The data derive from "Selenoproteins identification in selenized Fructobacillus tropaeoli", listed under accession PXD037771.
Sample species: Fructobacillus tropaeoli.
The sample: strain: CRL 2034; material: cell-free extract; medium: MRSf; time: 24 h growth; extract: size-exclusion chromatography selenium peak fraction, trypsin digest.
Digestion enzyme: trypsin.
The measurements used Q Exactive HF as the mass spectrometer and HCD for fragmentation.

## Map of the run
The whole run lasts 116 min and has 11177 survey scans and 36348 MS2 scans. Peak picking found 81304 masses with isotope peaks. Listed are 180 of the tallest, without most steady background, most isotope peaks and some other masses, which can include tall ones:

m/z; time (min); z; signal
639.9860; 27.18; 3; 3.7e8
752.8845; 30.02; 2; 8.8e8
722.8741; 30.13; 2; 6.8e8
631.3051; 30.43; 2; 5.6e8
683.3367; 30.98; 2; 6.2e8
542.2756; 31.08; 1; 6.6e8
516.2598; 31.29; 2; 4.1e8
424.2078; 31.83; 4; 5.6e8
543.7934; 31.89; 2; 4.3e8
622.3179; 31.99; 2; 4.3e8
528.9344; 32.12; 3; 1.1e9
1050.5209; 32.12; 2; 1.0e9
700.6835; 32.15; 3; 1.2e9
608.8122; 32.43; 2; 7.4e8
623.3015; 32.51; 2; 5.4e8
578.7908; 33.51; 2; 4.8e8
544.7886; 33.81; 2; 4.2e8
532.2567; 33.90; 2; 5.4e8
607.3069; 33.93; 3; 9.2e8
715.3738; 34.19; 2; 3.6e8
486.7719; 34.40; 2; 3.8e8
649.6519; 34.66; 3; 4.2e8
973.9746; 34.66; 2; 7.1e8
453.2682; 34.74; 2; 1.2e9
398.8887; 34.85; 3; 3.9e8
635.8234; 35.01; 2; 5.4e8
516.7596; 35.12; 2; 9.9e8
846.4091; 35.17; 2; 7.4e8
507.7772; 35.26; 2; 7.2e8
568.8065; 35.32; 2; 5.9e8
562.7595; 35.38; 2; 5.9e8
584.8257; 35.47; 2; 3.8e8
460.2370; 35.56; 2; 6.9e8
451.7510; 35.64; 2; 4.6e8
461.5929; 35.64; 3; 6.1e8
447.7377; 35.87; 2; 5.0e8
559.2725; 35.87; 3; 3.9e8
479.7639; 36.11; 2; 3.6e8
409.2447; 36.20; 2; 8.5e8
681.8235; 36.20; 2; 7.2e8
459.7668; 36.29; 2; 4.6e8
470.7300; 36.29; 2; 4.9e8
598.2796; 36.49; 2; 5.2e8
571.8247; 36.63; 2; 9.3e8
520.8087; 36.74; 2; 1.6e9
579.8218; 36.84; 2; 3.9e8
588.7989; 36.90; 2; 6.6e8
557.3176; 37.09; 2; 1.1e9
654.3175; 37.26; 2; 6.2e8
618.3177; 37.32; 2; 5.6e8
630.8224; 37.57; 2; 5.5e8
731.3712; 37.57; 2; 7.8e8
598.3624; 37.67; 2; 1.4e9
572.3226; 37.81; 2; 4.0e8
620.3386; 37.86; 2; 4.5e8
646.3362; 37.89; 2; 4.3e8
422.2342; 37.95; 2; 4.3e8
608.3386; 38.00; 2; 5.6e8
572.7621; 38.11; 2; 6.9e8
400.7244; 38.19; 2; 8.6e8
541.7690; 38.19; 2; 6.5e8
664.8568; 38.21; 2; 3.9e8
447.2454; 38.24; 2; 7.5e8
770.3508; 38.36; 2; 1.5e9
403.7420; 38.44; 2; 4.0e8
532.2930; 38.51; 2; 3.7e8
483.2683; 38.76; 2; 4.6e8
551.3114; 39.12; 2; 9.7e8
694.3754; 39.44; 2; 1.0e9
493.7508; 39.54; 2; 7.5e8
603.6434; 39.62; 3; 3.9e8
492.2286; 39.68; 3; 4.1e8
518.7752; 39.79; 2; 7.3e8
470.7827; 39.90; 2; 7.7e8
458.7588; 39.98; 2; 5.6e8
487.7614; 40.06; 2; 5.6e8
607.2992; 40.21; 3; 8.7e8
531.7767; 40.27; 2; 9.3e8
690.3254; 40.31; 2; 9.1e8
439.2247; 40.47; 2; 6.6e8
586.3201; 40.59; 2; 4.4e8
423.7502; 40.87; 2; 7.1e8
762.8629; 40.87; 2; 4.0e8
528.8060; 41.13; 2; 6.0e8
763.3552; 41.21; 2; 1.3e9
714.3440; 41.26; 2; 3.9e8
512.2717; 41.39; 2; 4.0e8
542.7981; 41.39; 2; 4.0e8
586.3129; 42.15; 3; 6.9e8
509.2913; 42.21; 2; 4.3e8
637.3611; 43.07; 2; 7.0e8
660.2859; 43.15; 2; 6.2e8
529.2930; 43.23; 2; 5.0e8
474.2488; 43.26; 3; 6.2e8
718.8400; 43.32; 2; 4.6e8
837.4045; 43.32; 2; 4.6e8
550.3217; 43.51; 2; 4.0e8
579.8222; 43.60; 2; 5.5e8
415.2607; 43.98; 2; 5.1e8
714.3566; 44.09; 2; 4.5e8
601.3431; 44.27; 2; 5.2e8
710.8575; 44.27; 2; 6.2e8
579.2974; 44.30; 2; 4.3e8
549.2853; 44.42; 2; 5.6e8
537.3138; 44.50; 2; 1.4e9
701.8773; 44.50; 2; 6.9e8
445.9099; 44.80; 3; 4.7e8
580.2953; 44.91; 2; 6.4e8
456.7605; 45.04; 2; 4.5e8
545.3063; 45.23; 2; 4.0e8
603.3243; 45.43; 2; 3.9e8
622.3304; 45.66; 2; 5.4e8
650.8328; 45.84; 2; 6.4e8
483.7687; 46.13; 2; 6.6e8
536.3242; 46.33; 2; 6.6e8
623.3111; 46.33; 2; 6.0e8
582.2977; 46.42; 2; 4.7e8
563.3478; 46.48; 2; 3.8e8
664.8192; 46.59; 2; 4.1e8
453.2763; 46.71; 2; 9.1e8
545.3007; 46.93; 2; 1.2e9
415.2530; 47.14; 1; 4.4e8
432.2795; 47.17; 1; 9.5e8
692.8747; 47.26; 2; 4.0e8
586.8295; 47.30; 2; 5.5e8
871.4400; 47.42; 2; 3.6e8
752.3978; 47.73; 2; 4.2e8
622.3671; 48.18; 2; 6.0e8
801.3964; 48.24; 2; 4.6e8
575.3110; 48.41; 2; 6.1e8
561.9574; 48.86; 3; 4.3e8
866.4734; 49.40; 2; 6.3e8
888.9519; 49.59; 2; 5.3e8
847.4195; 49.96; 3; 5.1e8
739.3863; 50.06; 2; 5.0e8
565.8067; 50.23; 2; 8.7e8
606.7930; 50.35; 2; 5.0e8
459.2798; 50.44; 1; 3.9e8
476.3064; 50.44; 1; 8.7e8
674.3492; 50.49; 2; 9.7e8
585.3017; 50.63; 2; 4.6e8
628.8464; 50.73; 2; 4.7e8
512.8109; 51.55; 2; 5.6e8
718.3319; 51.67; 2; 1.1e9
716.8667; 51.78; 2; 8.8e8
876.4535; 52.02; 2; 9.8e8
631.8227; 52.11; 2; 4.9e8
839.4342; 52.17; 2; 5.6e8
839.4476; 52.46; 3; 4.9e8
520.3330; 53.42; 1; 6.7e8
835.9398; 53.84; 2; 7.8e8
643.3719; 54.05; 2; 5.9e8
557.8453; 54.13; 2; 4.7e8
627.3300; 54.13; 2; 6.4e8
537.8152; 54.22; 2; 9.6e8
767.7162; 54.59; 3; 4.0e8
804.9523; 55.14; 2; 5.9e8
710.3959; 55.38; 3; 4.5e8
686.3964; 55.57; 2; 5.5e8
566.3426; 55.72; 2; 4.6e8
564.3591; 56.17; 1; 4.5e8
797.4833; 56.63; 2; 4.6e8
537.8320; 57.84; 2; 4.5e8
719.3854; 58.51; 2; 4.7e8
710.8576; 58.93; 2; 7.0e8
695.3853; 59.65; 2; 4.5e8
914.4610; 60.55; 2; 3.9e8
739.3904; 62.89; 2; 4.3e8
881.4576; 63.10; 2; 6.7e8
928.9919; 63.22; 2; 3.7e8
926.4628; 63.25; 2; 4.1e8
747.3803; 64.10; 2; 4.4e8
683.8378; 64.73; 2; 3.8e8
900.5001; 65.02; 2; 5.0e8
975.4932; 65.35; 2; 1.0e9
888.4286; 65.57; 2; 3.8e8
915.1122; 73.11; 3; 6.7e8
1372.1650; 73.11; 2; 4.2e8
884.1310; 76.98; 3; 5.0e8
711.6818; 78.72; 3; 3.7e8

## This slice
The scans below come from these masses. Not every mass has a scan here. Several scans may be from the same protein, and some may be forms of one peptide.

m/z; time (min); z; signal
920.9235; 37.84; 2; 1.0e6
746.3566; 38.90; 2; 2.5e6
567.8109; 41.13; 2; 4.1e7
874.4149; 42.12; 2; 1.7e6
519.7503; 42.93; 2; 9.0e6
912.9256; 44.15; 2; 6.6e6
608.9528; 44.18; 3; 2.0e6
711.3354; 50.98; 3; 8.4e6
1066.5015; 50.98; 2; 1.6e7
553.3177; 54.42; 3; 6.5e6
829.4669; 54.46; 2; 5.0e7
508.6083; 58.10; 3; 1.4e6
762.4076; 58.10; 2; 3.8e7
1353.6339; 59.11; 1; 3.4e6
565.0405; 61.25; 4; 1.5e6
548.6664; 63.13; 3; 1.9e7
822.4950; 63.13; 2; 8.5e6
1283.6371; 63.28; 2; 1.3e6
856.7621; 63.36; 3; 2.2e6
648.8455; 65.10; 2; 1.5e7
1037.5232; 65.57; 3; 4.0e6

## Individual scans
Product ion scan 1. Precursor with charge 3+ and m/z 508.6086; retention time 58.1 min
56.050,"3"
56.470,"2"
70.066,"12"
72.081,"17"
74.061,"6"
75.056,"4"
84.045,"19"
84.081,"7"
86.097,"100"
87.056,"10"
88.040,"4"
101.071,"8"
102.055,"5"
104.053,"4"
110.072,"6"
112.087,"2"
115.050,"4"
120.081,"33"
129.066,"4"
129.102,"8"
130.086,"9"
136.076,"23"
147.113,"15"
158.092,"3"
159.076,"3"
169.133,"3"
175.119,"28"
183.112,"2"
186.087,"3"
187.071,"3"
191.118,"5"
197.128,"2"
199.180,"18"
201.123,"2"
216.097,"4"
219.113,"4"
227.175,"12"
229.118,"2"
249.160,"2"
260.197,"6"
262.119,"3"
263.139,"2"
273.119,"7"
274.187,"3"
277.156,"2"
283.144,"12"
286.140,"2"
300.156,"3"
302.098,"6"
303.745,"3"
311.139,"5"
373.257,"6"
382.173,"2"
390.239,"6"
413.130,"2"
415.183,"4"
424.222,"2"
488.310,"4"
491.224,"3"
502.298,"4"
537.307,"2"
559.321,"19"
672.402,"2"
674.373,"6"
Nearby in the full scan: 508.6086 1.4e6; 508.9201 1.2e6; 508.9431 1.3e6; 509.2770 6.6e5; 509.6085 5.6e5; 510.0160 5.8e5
Peptide matches:
  LLYFAGGQDADLIK 90%
Peak identities: imm L/I at 86.097; imm F at 120.081; imm Y at 136.076; imm Q-NH3 at 84.045; a2 at 199.180; y1 at 147.113; int. YF-CO at 283.144; b2 at 227.175; int. GG-CO at 87.056; y1-NH3 at 130.086; y1-H2O at 129.102; imm Q at 101.071; imm K-NH3 at 84.081; y2 at 260.197; b3 at 390.239; y6 at 674.373; int. DAD at 302.098; y1++ at 74.061; int. YF at 311.139; int. FA-CO at 191.118; int. GG at 115.050; int. DADL at 415.183; int. FA at 219.113; y4 at 488.310; imm D at 88.040; int. AG at 129.066; int. GQ at 186.087; int. GQ-CO at 158.092; int. DA-CO at 159.076; int. DA at 187.071; int. ADL at 300.156; int. DL-CO at 201.123; int. LY-CO at 249.160; b4 at 537.307; int. LY at 277.156; int. DL at 229.118; int. LYF at 424.222
Probably mixed in: TNNFDFNLGEVVR, charge 3, m/z 508.92; its peaks: y1 at 175.119; b2 at 216.097; y2 at 274.187; y3 at 373.257; y4 at 502.298; y5 at 559.321; y6 at 672.402

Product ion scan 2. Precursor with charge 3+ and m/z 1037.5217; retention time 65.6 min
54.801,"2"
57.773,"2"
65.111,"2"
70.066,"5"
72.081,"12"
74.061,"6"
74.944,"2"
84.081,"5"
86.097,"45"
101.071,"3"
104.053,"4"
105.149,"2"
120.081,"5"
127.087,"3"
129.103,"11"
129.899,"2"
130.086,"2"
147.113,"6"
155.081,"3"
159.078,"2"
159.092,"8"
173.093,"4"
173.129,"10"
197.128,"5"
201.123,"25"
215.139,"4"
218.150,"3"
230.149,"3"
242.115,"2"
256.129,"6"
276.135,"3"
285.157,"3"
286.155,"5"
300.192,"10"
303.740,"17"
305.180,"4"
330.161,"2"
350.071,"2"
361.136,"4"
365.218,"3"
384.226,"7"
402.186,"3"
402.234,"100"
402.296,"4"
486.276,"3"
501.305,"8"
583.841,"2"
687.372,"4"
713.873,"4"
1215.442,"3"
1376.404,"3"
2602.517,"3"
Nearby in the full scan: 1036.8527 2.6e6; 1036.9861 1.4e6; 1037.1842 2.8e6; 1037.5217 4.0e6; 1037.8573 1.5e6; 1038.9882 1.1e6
Peptide matches:
  EGLDKEIAILTATSGDTGTAAMAGFADVPGTK via the M+2 peak 60%
Peak identities: y4 at 402.234; imm L/I at 86.097; imm V at 72.081; y1-H2O at 129.103; y5 at 501.305; y4-H2O at 384.226; y1 at 147.113; int. PGT at 256.129; y1++ at 74.061; imm K-NH3 at 84.081; int. VP at 197.128; imm P at 70.066; imm F at 120.081; imm M at 104.053; int. TA at 173.093; int. TSGD at 361.136; int. LT at 215.139; y7 at 687.372; y3 at 305.180; int. PG at 155.081; y2-H2O at 230.149; int. AGF at 276.135; int. PG-CO at 127.087; y1-NH3 at 130.086; a2 at 159.078

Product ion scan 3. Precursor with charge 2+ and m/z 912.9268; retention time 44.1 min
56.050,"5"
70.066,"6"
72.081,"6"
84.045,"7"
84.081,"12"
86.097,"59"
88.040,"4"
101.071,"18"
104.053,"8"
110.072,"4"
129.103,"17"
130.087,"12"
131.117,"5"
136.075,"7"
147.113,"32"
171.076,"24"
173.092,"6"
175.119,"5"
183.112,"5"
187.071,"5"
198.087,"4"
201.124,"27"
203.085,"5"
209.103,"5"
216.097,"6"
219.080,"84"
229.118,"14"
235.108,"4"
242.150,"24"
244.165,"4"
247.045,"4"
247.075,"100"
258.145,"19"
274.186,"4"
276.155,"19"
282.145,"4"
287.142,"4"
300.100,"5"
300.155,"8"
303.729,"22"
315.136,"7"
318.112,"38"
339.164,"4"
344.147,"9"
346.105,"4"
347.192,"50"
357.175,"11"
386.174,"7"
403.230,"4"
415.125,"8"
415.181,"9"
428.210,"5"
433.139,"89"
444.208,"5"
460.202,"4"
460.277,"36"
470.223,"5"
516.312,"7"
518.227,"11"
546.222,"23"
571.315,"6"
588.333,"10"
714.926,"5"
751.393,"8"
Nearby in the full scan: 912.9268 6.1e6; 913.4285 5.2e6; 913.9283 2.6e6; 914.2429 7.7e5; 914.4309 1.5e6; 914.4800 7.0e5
Peptide matches:
  DMADLQSQGQYQLAEK 99%
Peak identities: b2 at 247.075; b4 at 433.139; a2 at 219.080; imm L/I at 86.097; y3 at 347.192; b3 at 318.112; y4 at 460.277; y1 at 147.113; int. DL-CO at 201.124; int. LQ at 242.150; b5 at 546.222; y2-H2O at 258.145; y2 at 276.155; imm Q at 101.071; y1-H2O at 129.103; int. DL at 229.118; imm K-NH3 at 84.081; y1-NH3 at 130.087; int. DLQ at 357.175; a5 at 518.227; y5 at 588.333; int. ADL at 300.155; y6 at 751.393; b4-H2O at 415.125; imm M at 104.053; imm Y at 136.075; imm E-H2O at 84.045; int. QS at 216.097; b3-H2O at 300.100; int. MA at 203.085; int. AD at 187.071; int. DLQS at 444.208; a1 at 88.040; int. QS-H2O at 198.087

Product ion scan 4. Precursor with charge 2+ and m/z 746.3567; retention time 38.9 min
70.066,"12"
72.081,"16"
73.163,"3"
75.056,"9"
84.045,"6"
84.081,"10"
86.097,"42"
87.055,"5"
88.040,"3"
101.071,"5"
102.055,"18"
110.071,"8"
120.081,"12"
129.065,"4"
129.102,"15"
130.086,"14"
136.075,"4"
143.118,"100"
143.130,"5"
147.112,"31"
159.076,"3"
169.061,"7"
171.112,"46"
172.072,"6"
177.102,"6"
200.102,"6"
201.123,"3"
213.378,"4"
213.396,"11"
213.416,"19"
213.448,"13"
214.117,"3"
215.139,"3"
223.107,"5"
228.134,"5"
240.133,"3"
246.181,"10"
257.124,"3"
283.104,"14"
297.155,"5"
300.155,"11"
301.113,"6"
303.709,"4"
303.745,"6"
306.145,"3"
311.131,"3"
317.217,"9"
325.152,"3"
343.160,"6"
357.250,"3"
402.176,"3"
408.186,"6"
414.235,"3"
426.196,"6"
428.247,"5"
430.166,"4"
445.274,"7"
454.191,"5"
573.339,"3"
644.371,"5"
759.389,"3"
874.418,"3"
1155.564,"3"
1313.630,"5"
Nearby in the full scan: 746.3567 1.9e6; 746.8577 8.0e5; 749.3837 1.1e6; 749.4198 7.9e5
Peptide matches:
  GIEGNFDDAQQAVK 99%
Peak identities: a2 at 143.118; b2 at 171.112; imm L/I at 86.097; y1 at 147.112; imm E at 102.055; imm V at 72.081; y1-H2O at 129.102; int. EGN-H2O at 283.104; y1-NH3 at 130.086; imm F at 120.081; b3 at 300.155; imm K-NH3 at 84.081; y2 at 246.181; y3 at 317.217; y4 at 445.274; imm E-H2O at 84.045; int. EGN at 301.113; int. AQ at 200.102; int. GN at 172.072; y4-NH3 at 428.247; y6 at 644.371; imm Q at 101.071; b5-NH3 at 454.191; imm N at 87.055; imm D at 88.040; y8 at 874.418; y5 at 573.339; int. QQ at 257.124; y7 at 759.389

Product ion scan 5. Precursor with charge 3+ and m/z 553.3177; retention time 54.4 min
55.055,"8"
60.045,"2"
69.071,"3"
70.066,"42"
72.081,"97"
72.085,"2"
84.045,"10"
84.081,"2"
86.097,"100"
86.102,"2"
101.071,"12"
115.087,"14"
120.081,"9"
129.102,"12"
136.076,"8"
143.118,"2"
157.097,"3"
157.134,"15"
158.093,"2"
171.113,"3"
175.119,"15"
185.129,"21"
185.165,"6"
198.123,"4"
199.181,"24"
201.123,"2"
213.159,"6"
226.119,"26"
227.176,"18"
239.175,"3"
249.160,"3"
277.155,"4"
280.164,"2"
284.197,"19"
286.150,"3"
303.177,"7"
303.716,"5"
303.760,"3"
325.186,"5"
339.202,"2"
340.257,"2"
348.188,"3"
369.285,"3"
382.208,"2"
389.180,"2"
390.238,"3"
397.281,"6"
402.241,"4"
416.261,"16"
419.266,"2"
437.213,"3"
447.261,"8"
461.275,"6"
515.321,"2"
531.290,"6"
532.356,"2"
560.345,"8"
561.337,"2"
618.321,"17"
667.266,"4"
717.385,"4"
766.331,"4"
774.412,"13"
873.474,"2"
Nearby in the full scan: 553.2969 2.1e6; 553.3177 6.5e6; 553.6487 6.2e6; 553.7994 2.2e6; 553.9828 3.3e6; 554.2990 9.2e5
Peptide matches:
  IAVLYPQVGVSDIQR 90%
Peak identities: imm L/I at 86.097; imm V at 72.081; imm P at 70.066; int. PQ at 226.119; b2 at 185.129; b3 at 284.197; y5 at 618.321; y3 at 416.261; a2 at 157.134; y1 at 175.119; y7 at 774.412; imm Q at 101.071; int. VG-CO at 129.102; imm Q-NH3 at 84.045; b5 at 560.345; int. AVLY at 447.261; imm Y at 136.076; y2 at 303.177; b4 at 397.281; int. VL-CO at 185.165; y4 at 531.290; int. VL at 213.159; int. PQV at 325.186; int. PQ-CO at 198.123; y6 at 717.385; int. LY at 277.155; int. VG at 157.097; y2-NH3 at 286.150; int. AV at 171.113; a4 at 369.285; int. LY-CO at 249.160; imm S at 60.045; int. YPQ at 389.180; y8 at 873.474; int. PQVG at 382.208; int. AV-CO at 143.118; y1-NH3 at 158.093

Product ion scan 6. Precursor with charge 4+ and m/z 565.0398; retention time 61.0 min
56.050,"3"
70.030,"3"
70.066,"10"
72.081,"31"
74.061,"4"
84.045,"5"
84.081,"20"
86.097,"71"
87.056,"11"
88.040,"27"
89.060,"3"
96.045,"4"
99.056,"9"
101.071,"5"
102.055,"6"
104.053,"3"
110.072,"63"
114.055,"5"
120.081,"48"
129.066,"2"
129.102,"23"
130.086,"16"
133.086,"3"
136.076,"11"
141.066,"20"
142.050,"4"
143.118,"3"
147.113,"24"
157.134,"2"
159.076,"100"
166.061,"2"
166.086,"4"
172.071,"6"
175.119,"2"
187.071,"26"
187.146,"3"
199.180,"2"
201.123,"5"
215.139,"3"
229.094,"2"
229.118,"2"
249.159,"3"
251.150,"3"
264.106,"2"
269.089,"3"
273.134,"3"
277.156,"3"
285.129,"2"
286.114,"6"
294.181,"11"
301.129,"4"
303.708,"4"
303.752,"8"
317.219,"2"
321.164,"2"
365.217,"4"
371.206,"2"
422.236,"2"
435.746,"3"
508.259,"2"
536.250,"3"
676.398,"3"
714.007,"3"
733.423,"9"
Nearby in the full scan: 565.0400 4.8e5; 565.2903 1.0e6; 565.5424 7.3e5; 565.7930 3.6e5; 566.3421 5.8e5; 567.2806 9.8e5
Peptide matches:
  DAGNNLHYLELFHGPTLAFK 90%
Peak identities: a2 at 159.076; imm L/I at 86.097; imm H at 110.072; imm F at 120.081; a1 at 88.040; b2 at 187.071; y1 at 147.113; y1-H2O at 129.102; imm K-NH3 at 84.081; y1-NH3 at 130.086; imm Y at 136.076; imm N at 87.056; y2 at 294.181; imm P at 70.066; y7 at 733.423; int. GNN at 286.114; int. GN at 172.071; imm E at 102.055; int. AG-CO at 101.071; imm E-H2O at 84.045; int. HY at 301.129; y3 at 365.217; y1++ at 74.061; int. HY-CO at 273.134; int. TL at 215.139; y2-NH3 at 277.156; y8++ at 435.746; y6 at 676.398; int. LH at 251.150; int. TL-CO at 187.146; int. NN at 229.094; int. AG at 129.066

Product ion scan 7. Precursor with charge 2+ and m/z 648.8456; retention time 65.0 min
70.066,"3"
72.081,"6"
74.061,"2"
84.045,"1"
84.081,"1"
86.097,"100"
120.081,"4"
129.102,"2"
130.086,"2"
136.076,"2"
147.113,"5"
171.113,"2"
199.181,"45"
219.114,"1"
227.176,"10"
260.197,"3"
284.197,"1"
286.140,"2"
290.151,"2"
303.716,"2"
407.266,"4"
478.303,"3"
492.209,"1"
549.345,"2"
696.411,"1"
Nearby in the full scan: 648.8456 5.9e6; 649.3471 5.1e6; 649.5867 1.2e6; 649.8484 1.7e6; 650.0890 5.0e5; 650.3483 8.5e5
Peptide matches:
  LLGDSDFAAFLK 99%
Peak identities: imm L/I at 86.097; a2 at 199.181; b2 at 227.176; y1 at 147.113; imm F at 120.081; y3 at 407.266; y4 at 478.303; y2 at 260.197; y1-H2O at 129.102; int. LG at 171.113; y1-NH3 at 130.086; y5 at 549.345; int. FAA at 290.151; int. LGD at 286.140; imm K-NH3 at 84.081; y6 at 696.411; b3 at 284.197; int. FA at 219.114

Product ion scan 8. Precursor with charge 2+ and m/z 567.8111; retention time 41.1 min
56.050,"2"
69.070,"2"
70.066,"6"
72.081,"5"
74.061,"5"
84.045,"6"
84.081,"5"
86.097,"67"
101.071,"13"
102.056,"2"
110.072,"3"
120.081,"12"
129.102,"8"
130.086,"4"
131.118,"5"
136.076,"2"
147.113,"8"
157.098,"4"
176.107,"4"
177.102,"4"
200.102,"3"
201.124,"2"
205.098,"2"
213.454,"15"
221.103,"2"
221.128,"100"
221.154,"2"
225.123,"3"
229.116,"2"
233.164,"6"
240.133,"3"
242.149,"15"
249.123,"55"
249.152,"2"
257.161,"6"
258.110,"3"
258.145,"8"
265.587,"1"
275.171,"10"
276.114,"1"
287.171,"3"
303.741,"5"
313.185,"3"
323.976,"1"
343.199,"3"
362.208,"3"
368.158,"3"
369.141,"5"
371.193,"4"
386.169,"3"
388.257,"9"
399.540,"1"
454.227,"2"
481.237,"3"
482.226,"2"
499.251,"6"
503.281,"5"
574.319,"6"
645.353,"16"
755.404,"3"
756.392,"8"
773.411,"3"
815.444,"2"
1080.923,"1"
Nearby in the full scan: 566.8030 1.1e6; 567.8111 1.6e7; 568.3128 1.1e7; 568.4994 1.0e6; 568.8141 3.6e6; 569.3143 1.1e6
Peptide matches:
  TFIQAADIQK 99%
Peak identities: a2 at 221.128; imm L/I at 86.097; b2 at 249.123; y6 at 645.353; int. IQ at 242.149; imm Q at 101.071; imm F at 120.081; y2 at 275.171; y3 at 388.257; y2-NH3 at 258.145; y1-H2O at 129.102; y1 at 147.113; y7-NH3 at 756.392; imm Q-NH3 at 84.045; y5 at 574.319; y2-H2O at 257.161; a1 at 74.061; imm K-NH3 at 84.081; y4 at 503.281; int. AADI at 371.193; y1-NH3 at 130.086; int. AAD at 258.110; y7 at 773.411; int. QAAD at 386.169; int. QA at 200.102; int. IQA at 313.185; b3 at 362.208; y7-H2O at 755.404; int. DI-CO at 201.124; int. DI at 229.116

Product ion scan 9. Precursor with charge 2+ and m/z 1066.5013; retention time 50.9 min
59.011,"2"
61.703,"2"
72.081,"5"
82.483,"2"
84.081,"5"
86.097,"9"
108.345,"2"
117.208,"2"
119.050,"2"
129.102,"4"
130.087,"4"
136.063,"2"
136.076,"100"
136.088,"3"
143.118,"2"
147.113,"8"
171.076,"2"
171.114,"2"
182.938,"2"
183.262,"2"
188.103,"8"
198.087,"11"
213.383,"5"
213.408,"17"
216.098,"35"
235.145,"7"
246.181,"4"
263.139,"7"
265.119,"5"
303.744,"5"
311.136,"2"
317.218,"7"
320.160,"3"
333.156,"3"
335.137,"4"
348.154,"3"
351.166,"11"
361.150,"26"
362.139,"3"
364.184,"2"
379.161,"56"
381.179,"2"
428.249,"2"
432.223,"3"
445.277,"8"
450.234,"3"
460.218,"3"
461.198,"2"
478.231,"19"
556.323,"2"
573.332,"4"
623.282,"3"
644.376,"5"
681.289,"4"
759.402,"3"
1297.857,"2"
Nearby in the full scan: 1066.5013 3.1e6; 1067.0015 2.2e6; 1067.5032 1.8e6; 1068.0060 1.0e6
Against scan 4, this peptide measures about 640.29 Da heavier. Recurring here: that scan's y1, y2, y3, y4, y5, y6 and y7.
Peptide matches:
  NTYVYGIEGNFDDAQQAVK 99%
Peak identities: imm Y at 136.076; b3 at 379.161; b2 at 216.098; b3-H2O at 361.150; b4 at 478.231; b2-H2O at 198.087; a3 at 351.166; imm L/I at 86.097; y1 at 147.113; a2 at 188.103; y4 at 445.277; int. YV-CO at 235.145; int. YV at 263.139; y3 at 317.218; imm K-NH3 at 84.081; int. TY at 265.119; imm V at 72.081; y6 at 644.376; y2 at 246.181; y1-NH3 at 130.087; y5 at 573.332; y1-H2O at 129.102; b6-NH3 at 681.289; b4-H2O at 460.218; a4 at 450.234; b5-H2O at 623.282; int. VYG at 320.160; y7 at 759.402; y4-NH3 at 428.249; int. GI-CO at 143.118; int. GI at 171.114; int. TYV at 364.184

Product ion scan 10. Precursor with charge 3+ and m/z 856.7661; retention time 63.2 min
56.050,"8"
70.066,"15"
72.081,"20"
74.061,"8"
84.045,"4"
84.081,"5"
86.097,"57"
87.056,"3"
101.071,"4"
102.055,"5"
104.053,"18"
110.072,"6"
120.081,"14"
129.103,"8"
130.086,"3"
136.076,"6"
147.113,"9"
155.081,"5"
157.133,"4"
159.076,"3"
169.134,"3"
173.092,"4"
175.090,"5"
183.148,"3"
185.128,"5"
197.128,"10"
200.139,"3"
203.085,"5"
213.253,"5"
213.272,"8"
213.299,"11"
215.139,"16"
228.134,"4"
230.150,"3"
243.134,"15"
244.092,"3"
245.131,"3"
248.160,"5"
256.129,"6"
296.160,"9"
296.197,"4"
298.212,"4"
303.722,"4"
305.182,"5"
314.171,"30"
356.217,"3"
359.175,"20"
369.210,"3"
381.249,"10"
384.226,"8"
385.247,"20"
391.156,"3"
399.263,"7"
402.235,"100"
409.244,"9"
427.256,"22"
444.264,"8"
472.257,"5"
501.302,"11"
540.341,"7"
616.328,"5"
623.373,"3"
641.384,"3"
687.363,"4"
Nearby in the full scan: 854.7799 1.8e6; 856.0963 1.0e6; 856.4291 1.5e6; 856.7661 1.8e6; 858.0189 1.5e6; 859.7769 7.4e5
Peptide matches:
  EIAILTATSGDTGTAAMAGFADVPGTK via the M+2 peak 90%
Peak identities: y4 at 402.235; imm L/I at 86.097; b3 at 314.171; b4 at 427.256; imm V at 72.081; imm M at 104.053; a2 at 215.139; imm P at 70.066; b2 at 243.134; imm F at 120.081; y5 at 501.302; int. VP at 197.128; b3-H2O at 296.160; b4-H2O at 409.244; y1 at 147.113; y4-H2O at 384.226; y1-H2O at 129.103; y1++ at 74.061; b5 at 540.341; int. PGT at 256.129; int. AM at 203.085; int. AM-CO at 175.090; imm K-NH3 at 84.081; y6 at 616.328; int. PG at 155.081; y3 at 305.182; y2 at 248.160; int. IA at 185.128; a1 at 102.055; int. TA at 173.092; int. IA-CO at 157.133; int. IAI at 298.212; imm E-H2O at 84.045; y7 at 687.363; y1-NH3 at 130.086; y2-H2O at 230.150; int. VP-CO at 169.134; b6 at 641.384; b6-H2O at 623.373; int. TG at 159.076

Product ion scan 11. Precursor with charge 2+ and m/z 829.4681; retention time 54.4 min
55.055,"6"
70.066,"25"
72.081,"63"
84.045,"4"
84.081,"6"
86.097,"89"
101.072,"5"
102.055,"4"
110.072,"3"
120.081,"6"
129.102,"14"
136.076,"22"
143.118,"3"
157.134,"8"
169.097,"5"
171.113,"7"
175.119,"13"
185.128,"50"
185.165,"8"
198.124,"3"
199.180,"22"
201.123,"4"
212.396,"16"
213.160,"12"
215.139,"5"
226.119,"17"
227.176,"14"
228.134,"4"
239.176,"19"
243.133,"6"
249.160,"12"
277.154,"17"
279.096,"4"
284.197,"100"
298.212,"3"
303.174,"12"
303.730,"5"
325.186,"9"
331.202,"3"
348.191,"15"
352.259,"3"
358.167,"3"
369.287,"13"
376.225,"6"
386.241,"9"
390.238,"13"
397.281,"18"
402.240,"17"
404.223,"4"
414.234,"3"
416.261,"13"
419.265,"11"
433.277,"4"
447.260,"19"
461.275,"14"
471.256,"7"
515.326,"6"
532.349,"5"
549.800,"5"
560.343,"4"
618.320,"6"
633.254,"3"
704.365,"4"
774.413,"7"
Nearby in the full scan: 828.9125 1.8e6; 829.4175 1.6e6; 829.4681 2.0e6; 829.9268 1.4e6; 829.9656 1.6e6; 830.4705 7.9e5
Same neutral mass as scan 5, in a different charge state and at about the same time. The peaks in common include that scan's b3, b4, b5, y1, y2, y3, y5 and y7.
Peptide matches:
  IAVLYPQVGVSDIQR 99%
Peak identities: b3 at 284.197; imm L/I at 86.097; imm V at 72.081; b2 at 185.128; imm P at 70.066; imm Y at 136.076; int. AVLY at 447.260; b4 at 397.281; int. PQ at 226.119; int. LY at 277.154; a4 at 369.287; y1 at 175.119; y3 at 416.261; y2 at 303.174; int. VL at 213.160; int. LY-CO at 249.160; int. PQV at 325.186; int. VL-CO at 185.165; a2 at 157.134; int. AV at 171.113; y7 at 774.413; y5 at 618.320; int. VLY at 376.225; imm Q at 101.072; y10++ at 549.800; a5 at 532.349; int. QV at 228.134; b5 at 560.343; imm Q-NH3 at 84.045; int. AV-CO at 143.118; int. PQ-CO at 198.124

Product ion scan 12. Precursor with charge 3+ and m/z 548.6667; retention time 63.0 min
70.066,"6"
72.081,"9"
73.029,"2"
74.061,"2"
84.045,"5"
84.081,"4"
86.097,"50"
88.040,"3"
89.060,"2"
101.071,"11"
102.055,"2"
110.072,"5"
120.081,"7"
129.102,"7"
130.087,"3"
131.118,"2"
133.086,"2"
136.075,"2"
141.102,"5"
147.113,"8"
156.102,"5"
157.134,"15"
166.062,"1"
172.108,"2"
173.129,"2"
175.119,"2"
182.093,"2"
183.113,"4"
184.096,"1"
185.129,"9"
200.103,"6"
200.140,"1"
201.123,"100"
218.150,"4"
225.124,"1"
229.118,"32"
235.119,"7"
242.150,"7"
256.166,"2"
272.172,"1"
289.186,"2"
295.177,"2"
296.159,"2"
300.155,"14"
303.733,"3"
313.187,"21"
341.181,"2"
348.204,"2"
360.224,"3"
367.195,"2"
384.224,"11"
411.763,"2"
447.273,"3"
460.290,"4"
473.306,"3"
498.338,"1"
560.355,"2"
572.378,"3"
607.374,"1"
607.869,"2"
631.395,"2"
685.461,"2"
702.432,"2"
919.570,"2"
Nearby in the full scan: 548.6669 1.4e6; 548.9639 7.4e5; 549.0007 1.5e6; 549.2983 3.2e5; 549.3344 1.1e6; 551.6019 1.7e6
Peptide matches:
  DIALQALPHLVIAAAK 99%
Peak identities: a2 at 201.123; imm L/I at 86.097; b2 at 229.118; int. ALQ at 313.187; int. IA-CO at 157.134; b3 at 300.155; int. ALQA at 384.224; imm Q at 101.071; imm V at 72.081; int. IA at 185.129; y1 at 147.113; int. LQ at 242.150; y1-H2O at 129.102; int. PH at 235.119; int. QA at 200.103; imm P at 70.066; imm Q-NH3 at 84.045; imm H at 110.072; y2 at 218.150; imm K-NH3 at 84.081; y9++ at 460.290; a1 at 88.040; y1-NH3 at 130.087; int. PHLV at 447.273; y4 at 360.224; y5 at 473.306; y6 at 572.378; y9 at 919.570; y7 at 685.461; y8++ at 411.763; y12-NH3++ at 607.869; y3 at 289.186; int. IAA at 256.166; int. PHLVI at 560.355; int. QA-CO at 172.108; int. PHLVIA at 631.395; y1++ at 74.061; int. LPH at 348.204; y2-H2O at 200.140

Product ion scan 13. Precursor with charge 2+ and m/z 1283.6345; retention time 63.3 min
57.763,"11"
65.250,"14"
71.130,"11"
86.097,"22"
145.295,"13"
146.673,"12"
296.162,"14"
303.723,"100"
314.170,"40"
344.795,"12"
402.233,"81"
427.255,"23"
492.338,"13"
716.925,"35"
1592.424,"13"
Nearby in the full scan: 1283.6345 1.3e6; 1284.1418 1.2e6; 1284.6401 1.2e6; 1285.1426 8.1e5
Peptide matches:
  EIAILTATSGDTGTAAMAGFADVPGTK 60%
Peak identities: y4 at 402.233; b3 at 314.170; b4 at 427.255; imm L/I at 86.097; b3-H2O at 296.162

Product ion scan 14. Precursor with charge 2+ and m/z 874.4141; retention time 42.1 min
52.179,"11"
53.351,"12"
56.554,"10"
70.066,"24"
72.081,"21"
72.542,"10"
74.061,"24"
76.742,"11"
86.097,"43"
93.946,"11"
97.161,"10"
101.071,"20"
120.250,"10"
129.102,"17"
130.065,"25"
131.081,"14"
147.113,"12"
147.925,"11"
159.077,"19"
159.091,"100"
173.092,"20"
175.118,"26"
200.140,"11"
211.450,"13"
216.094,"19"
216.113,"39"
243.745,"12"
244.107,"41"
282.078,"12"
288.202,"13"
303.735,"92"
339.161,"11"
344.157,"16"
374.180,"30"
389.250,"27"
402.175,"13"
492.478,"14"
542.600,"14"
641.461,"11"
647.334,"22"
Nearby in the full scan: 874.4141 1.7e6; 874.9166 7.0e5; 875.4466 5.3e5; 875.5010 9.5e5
Peptide matches:
  SAGWTNQEQVEETIR 99%
Peak identities: imm W at 159.091; imm L/I at 86.097; a4 at 374.180; y3 at 389.250; y1 at 175.118; imm T at 74.061; y5 at 647.334; imm V at 72.081; imm Q at 101.071; b2 at 159.077; int. TNQ at 344.157; a2 at 131.081; y2 at 288.202; b4 at 402.175

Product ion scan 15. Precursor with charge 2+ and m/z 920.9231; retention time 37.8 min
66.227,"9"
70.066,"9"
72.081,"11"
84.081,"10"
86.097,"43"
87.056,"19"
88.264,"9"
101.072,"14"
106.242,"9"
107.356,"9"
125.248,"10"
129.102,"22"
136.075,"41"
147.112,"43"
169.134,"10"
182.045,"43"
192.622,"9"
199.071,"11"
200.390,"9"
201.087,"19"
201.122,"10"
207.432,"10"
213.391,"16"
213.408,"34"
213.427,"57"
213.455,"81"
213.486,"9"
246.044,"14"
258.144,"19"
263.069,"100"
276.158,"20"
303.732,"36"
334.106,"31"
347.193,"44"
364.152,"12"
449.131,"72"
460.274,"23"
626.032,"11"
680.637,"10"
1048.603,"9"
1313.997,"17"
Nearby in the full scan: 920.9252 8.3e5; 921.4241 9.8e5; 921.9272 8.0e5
Relative to scan 3, the neutral mass is about 15.99 Da heavier. Shared peaks include scan 3's y1, y2, y3 and y4. Moved by the same mass: scan 3's b2 to 263.069, b3 to 334.106, b4 to 449.131.
Peptide matches:
  DM[+15.9949]ADLQSQGQYQLAEK 90%
Peak identities: b2 at 263.069; b4 at 449.131; y3 at 347.193; imm L/I at 86.097; y1 at 147.112; imm Y at 136.075; b3 at 334.106; y4 at 460.274; y1-H2O at 129.102; y2 at 276.158; int. AE at 201.087; y2-H2O at 258.144; imm Q at 101.072; b2-CH4SO at 199.071; imm K-NH3 at 84.081

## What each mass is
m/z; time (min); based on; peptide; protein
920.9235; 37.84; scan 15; DM[+15.9949]ADLQSQGQYQLAEK; Threonine synthase (A0ABN9YQH5)
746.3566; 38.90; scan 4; GIEGNFDDAQQAVK; Threonine synthase (A0ABN9YQH5)
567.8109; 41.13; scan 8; TFIQAADIQK; Threonine synthase (A0ABN9YQH5)
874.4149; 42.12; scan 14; SAGWTNQEQVEETIR; Threonine synthase (A0ABN9YQH5)
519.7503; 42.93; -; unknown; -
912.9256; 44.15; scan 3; DMADLQSQGQYQLAEK; Threonine synthase (A0ABN9YQH5)
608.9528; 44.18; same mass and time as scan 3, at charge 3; DMADLQSQGQYQLAEK; Threonine synthase (A0ABN9YQH5)
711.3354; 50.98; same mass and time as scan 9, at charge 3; NTYVYGIEGNFDDAQQAVK; Threonine synthase (A0ABN9YQH5)
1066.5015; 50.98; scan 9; NTYVYGIEGNFDDAQQAVK; Threonine synthase (A0ABN9YQH5)
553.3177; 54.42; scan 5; IAVLYPQVGVSDIQR; Threonine synthase (A0ABN9YQH5)
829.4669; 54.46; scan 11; IAVLYPQVGVSDIQR; Threonine synthase (A0ABN9YQH5)
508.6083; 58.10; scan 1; LLYFAGGQDADLIK; Threonine synthase (A0ABN9YQH5)
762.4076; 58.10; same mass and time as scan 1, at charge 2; LLYFAGGQDADLIK; Threonine synthase (A0ABN9YQH5)
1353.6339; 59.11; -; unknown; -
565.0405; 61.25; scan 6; DAGNNLHYLELFHGPTLAFK; Threonine synthase (A0ABN9YQH5)
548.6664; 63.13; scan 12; DIALQALPHLVIAAAK; Threonine synthase (A0ABN9YQH5)
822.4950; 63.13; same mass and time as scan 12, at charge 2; DIALQALPHLVIAAAK; Threonine synthase (A0ABN9YQH5)
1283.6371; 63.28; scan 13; EIAILTATSGDTGTAAMAGFADVPGTK (uncertain); Threonine synthase (A0ABN9YQH5), if the peptide is right
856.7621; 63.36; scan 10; EIAILTATSGDTGTAAMAGFADVPGTK via the M+2 peak; Threonine synthase (A0ABN9YQH5)
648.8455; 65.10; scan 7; LLGDSDFAAFLK; Threonine synthase (A0ABN9YQH5)
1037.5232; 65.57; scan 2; EGLDKEIAILTATSGDTGTAAMAGFADVPGTK via the M+2 peak (uncertain); Threonine synthase (A0ABN9YQH5), if the peptide is right

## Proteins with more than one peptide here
- Scans 1, 3, 4, 5, 6, 7, 8, 9, 10, 11, 12, 14 and 15: 11 peptides of Threonine synthase (R53137_KAKDMLNK_00612, A0ABN9YQH5). These scans cover residues 92-127, 134-175, 185-203, 205-216, 331-344, 346-361, 370-384 and 469-478 of its 487 residues. Scans 2 and 13 may belong here too.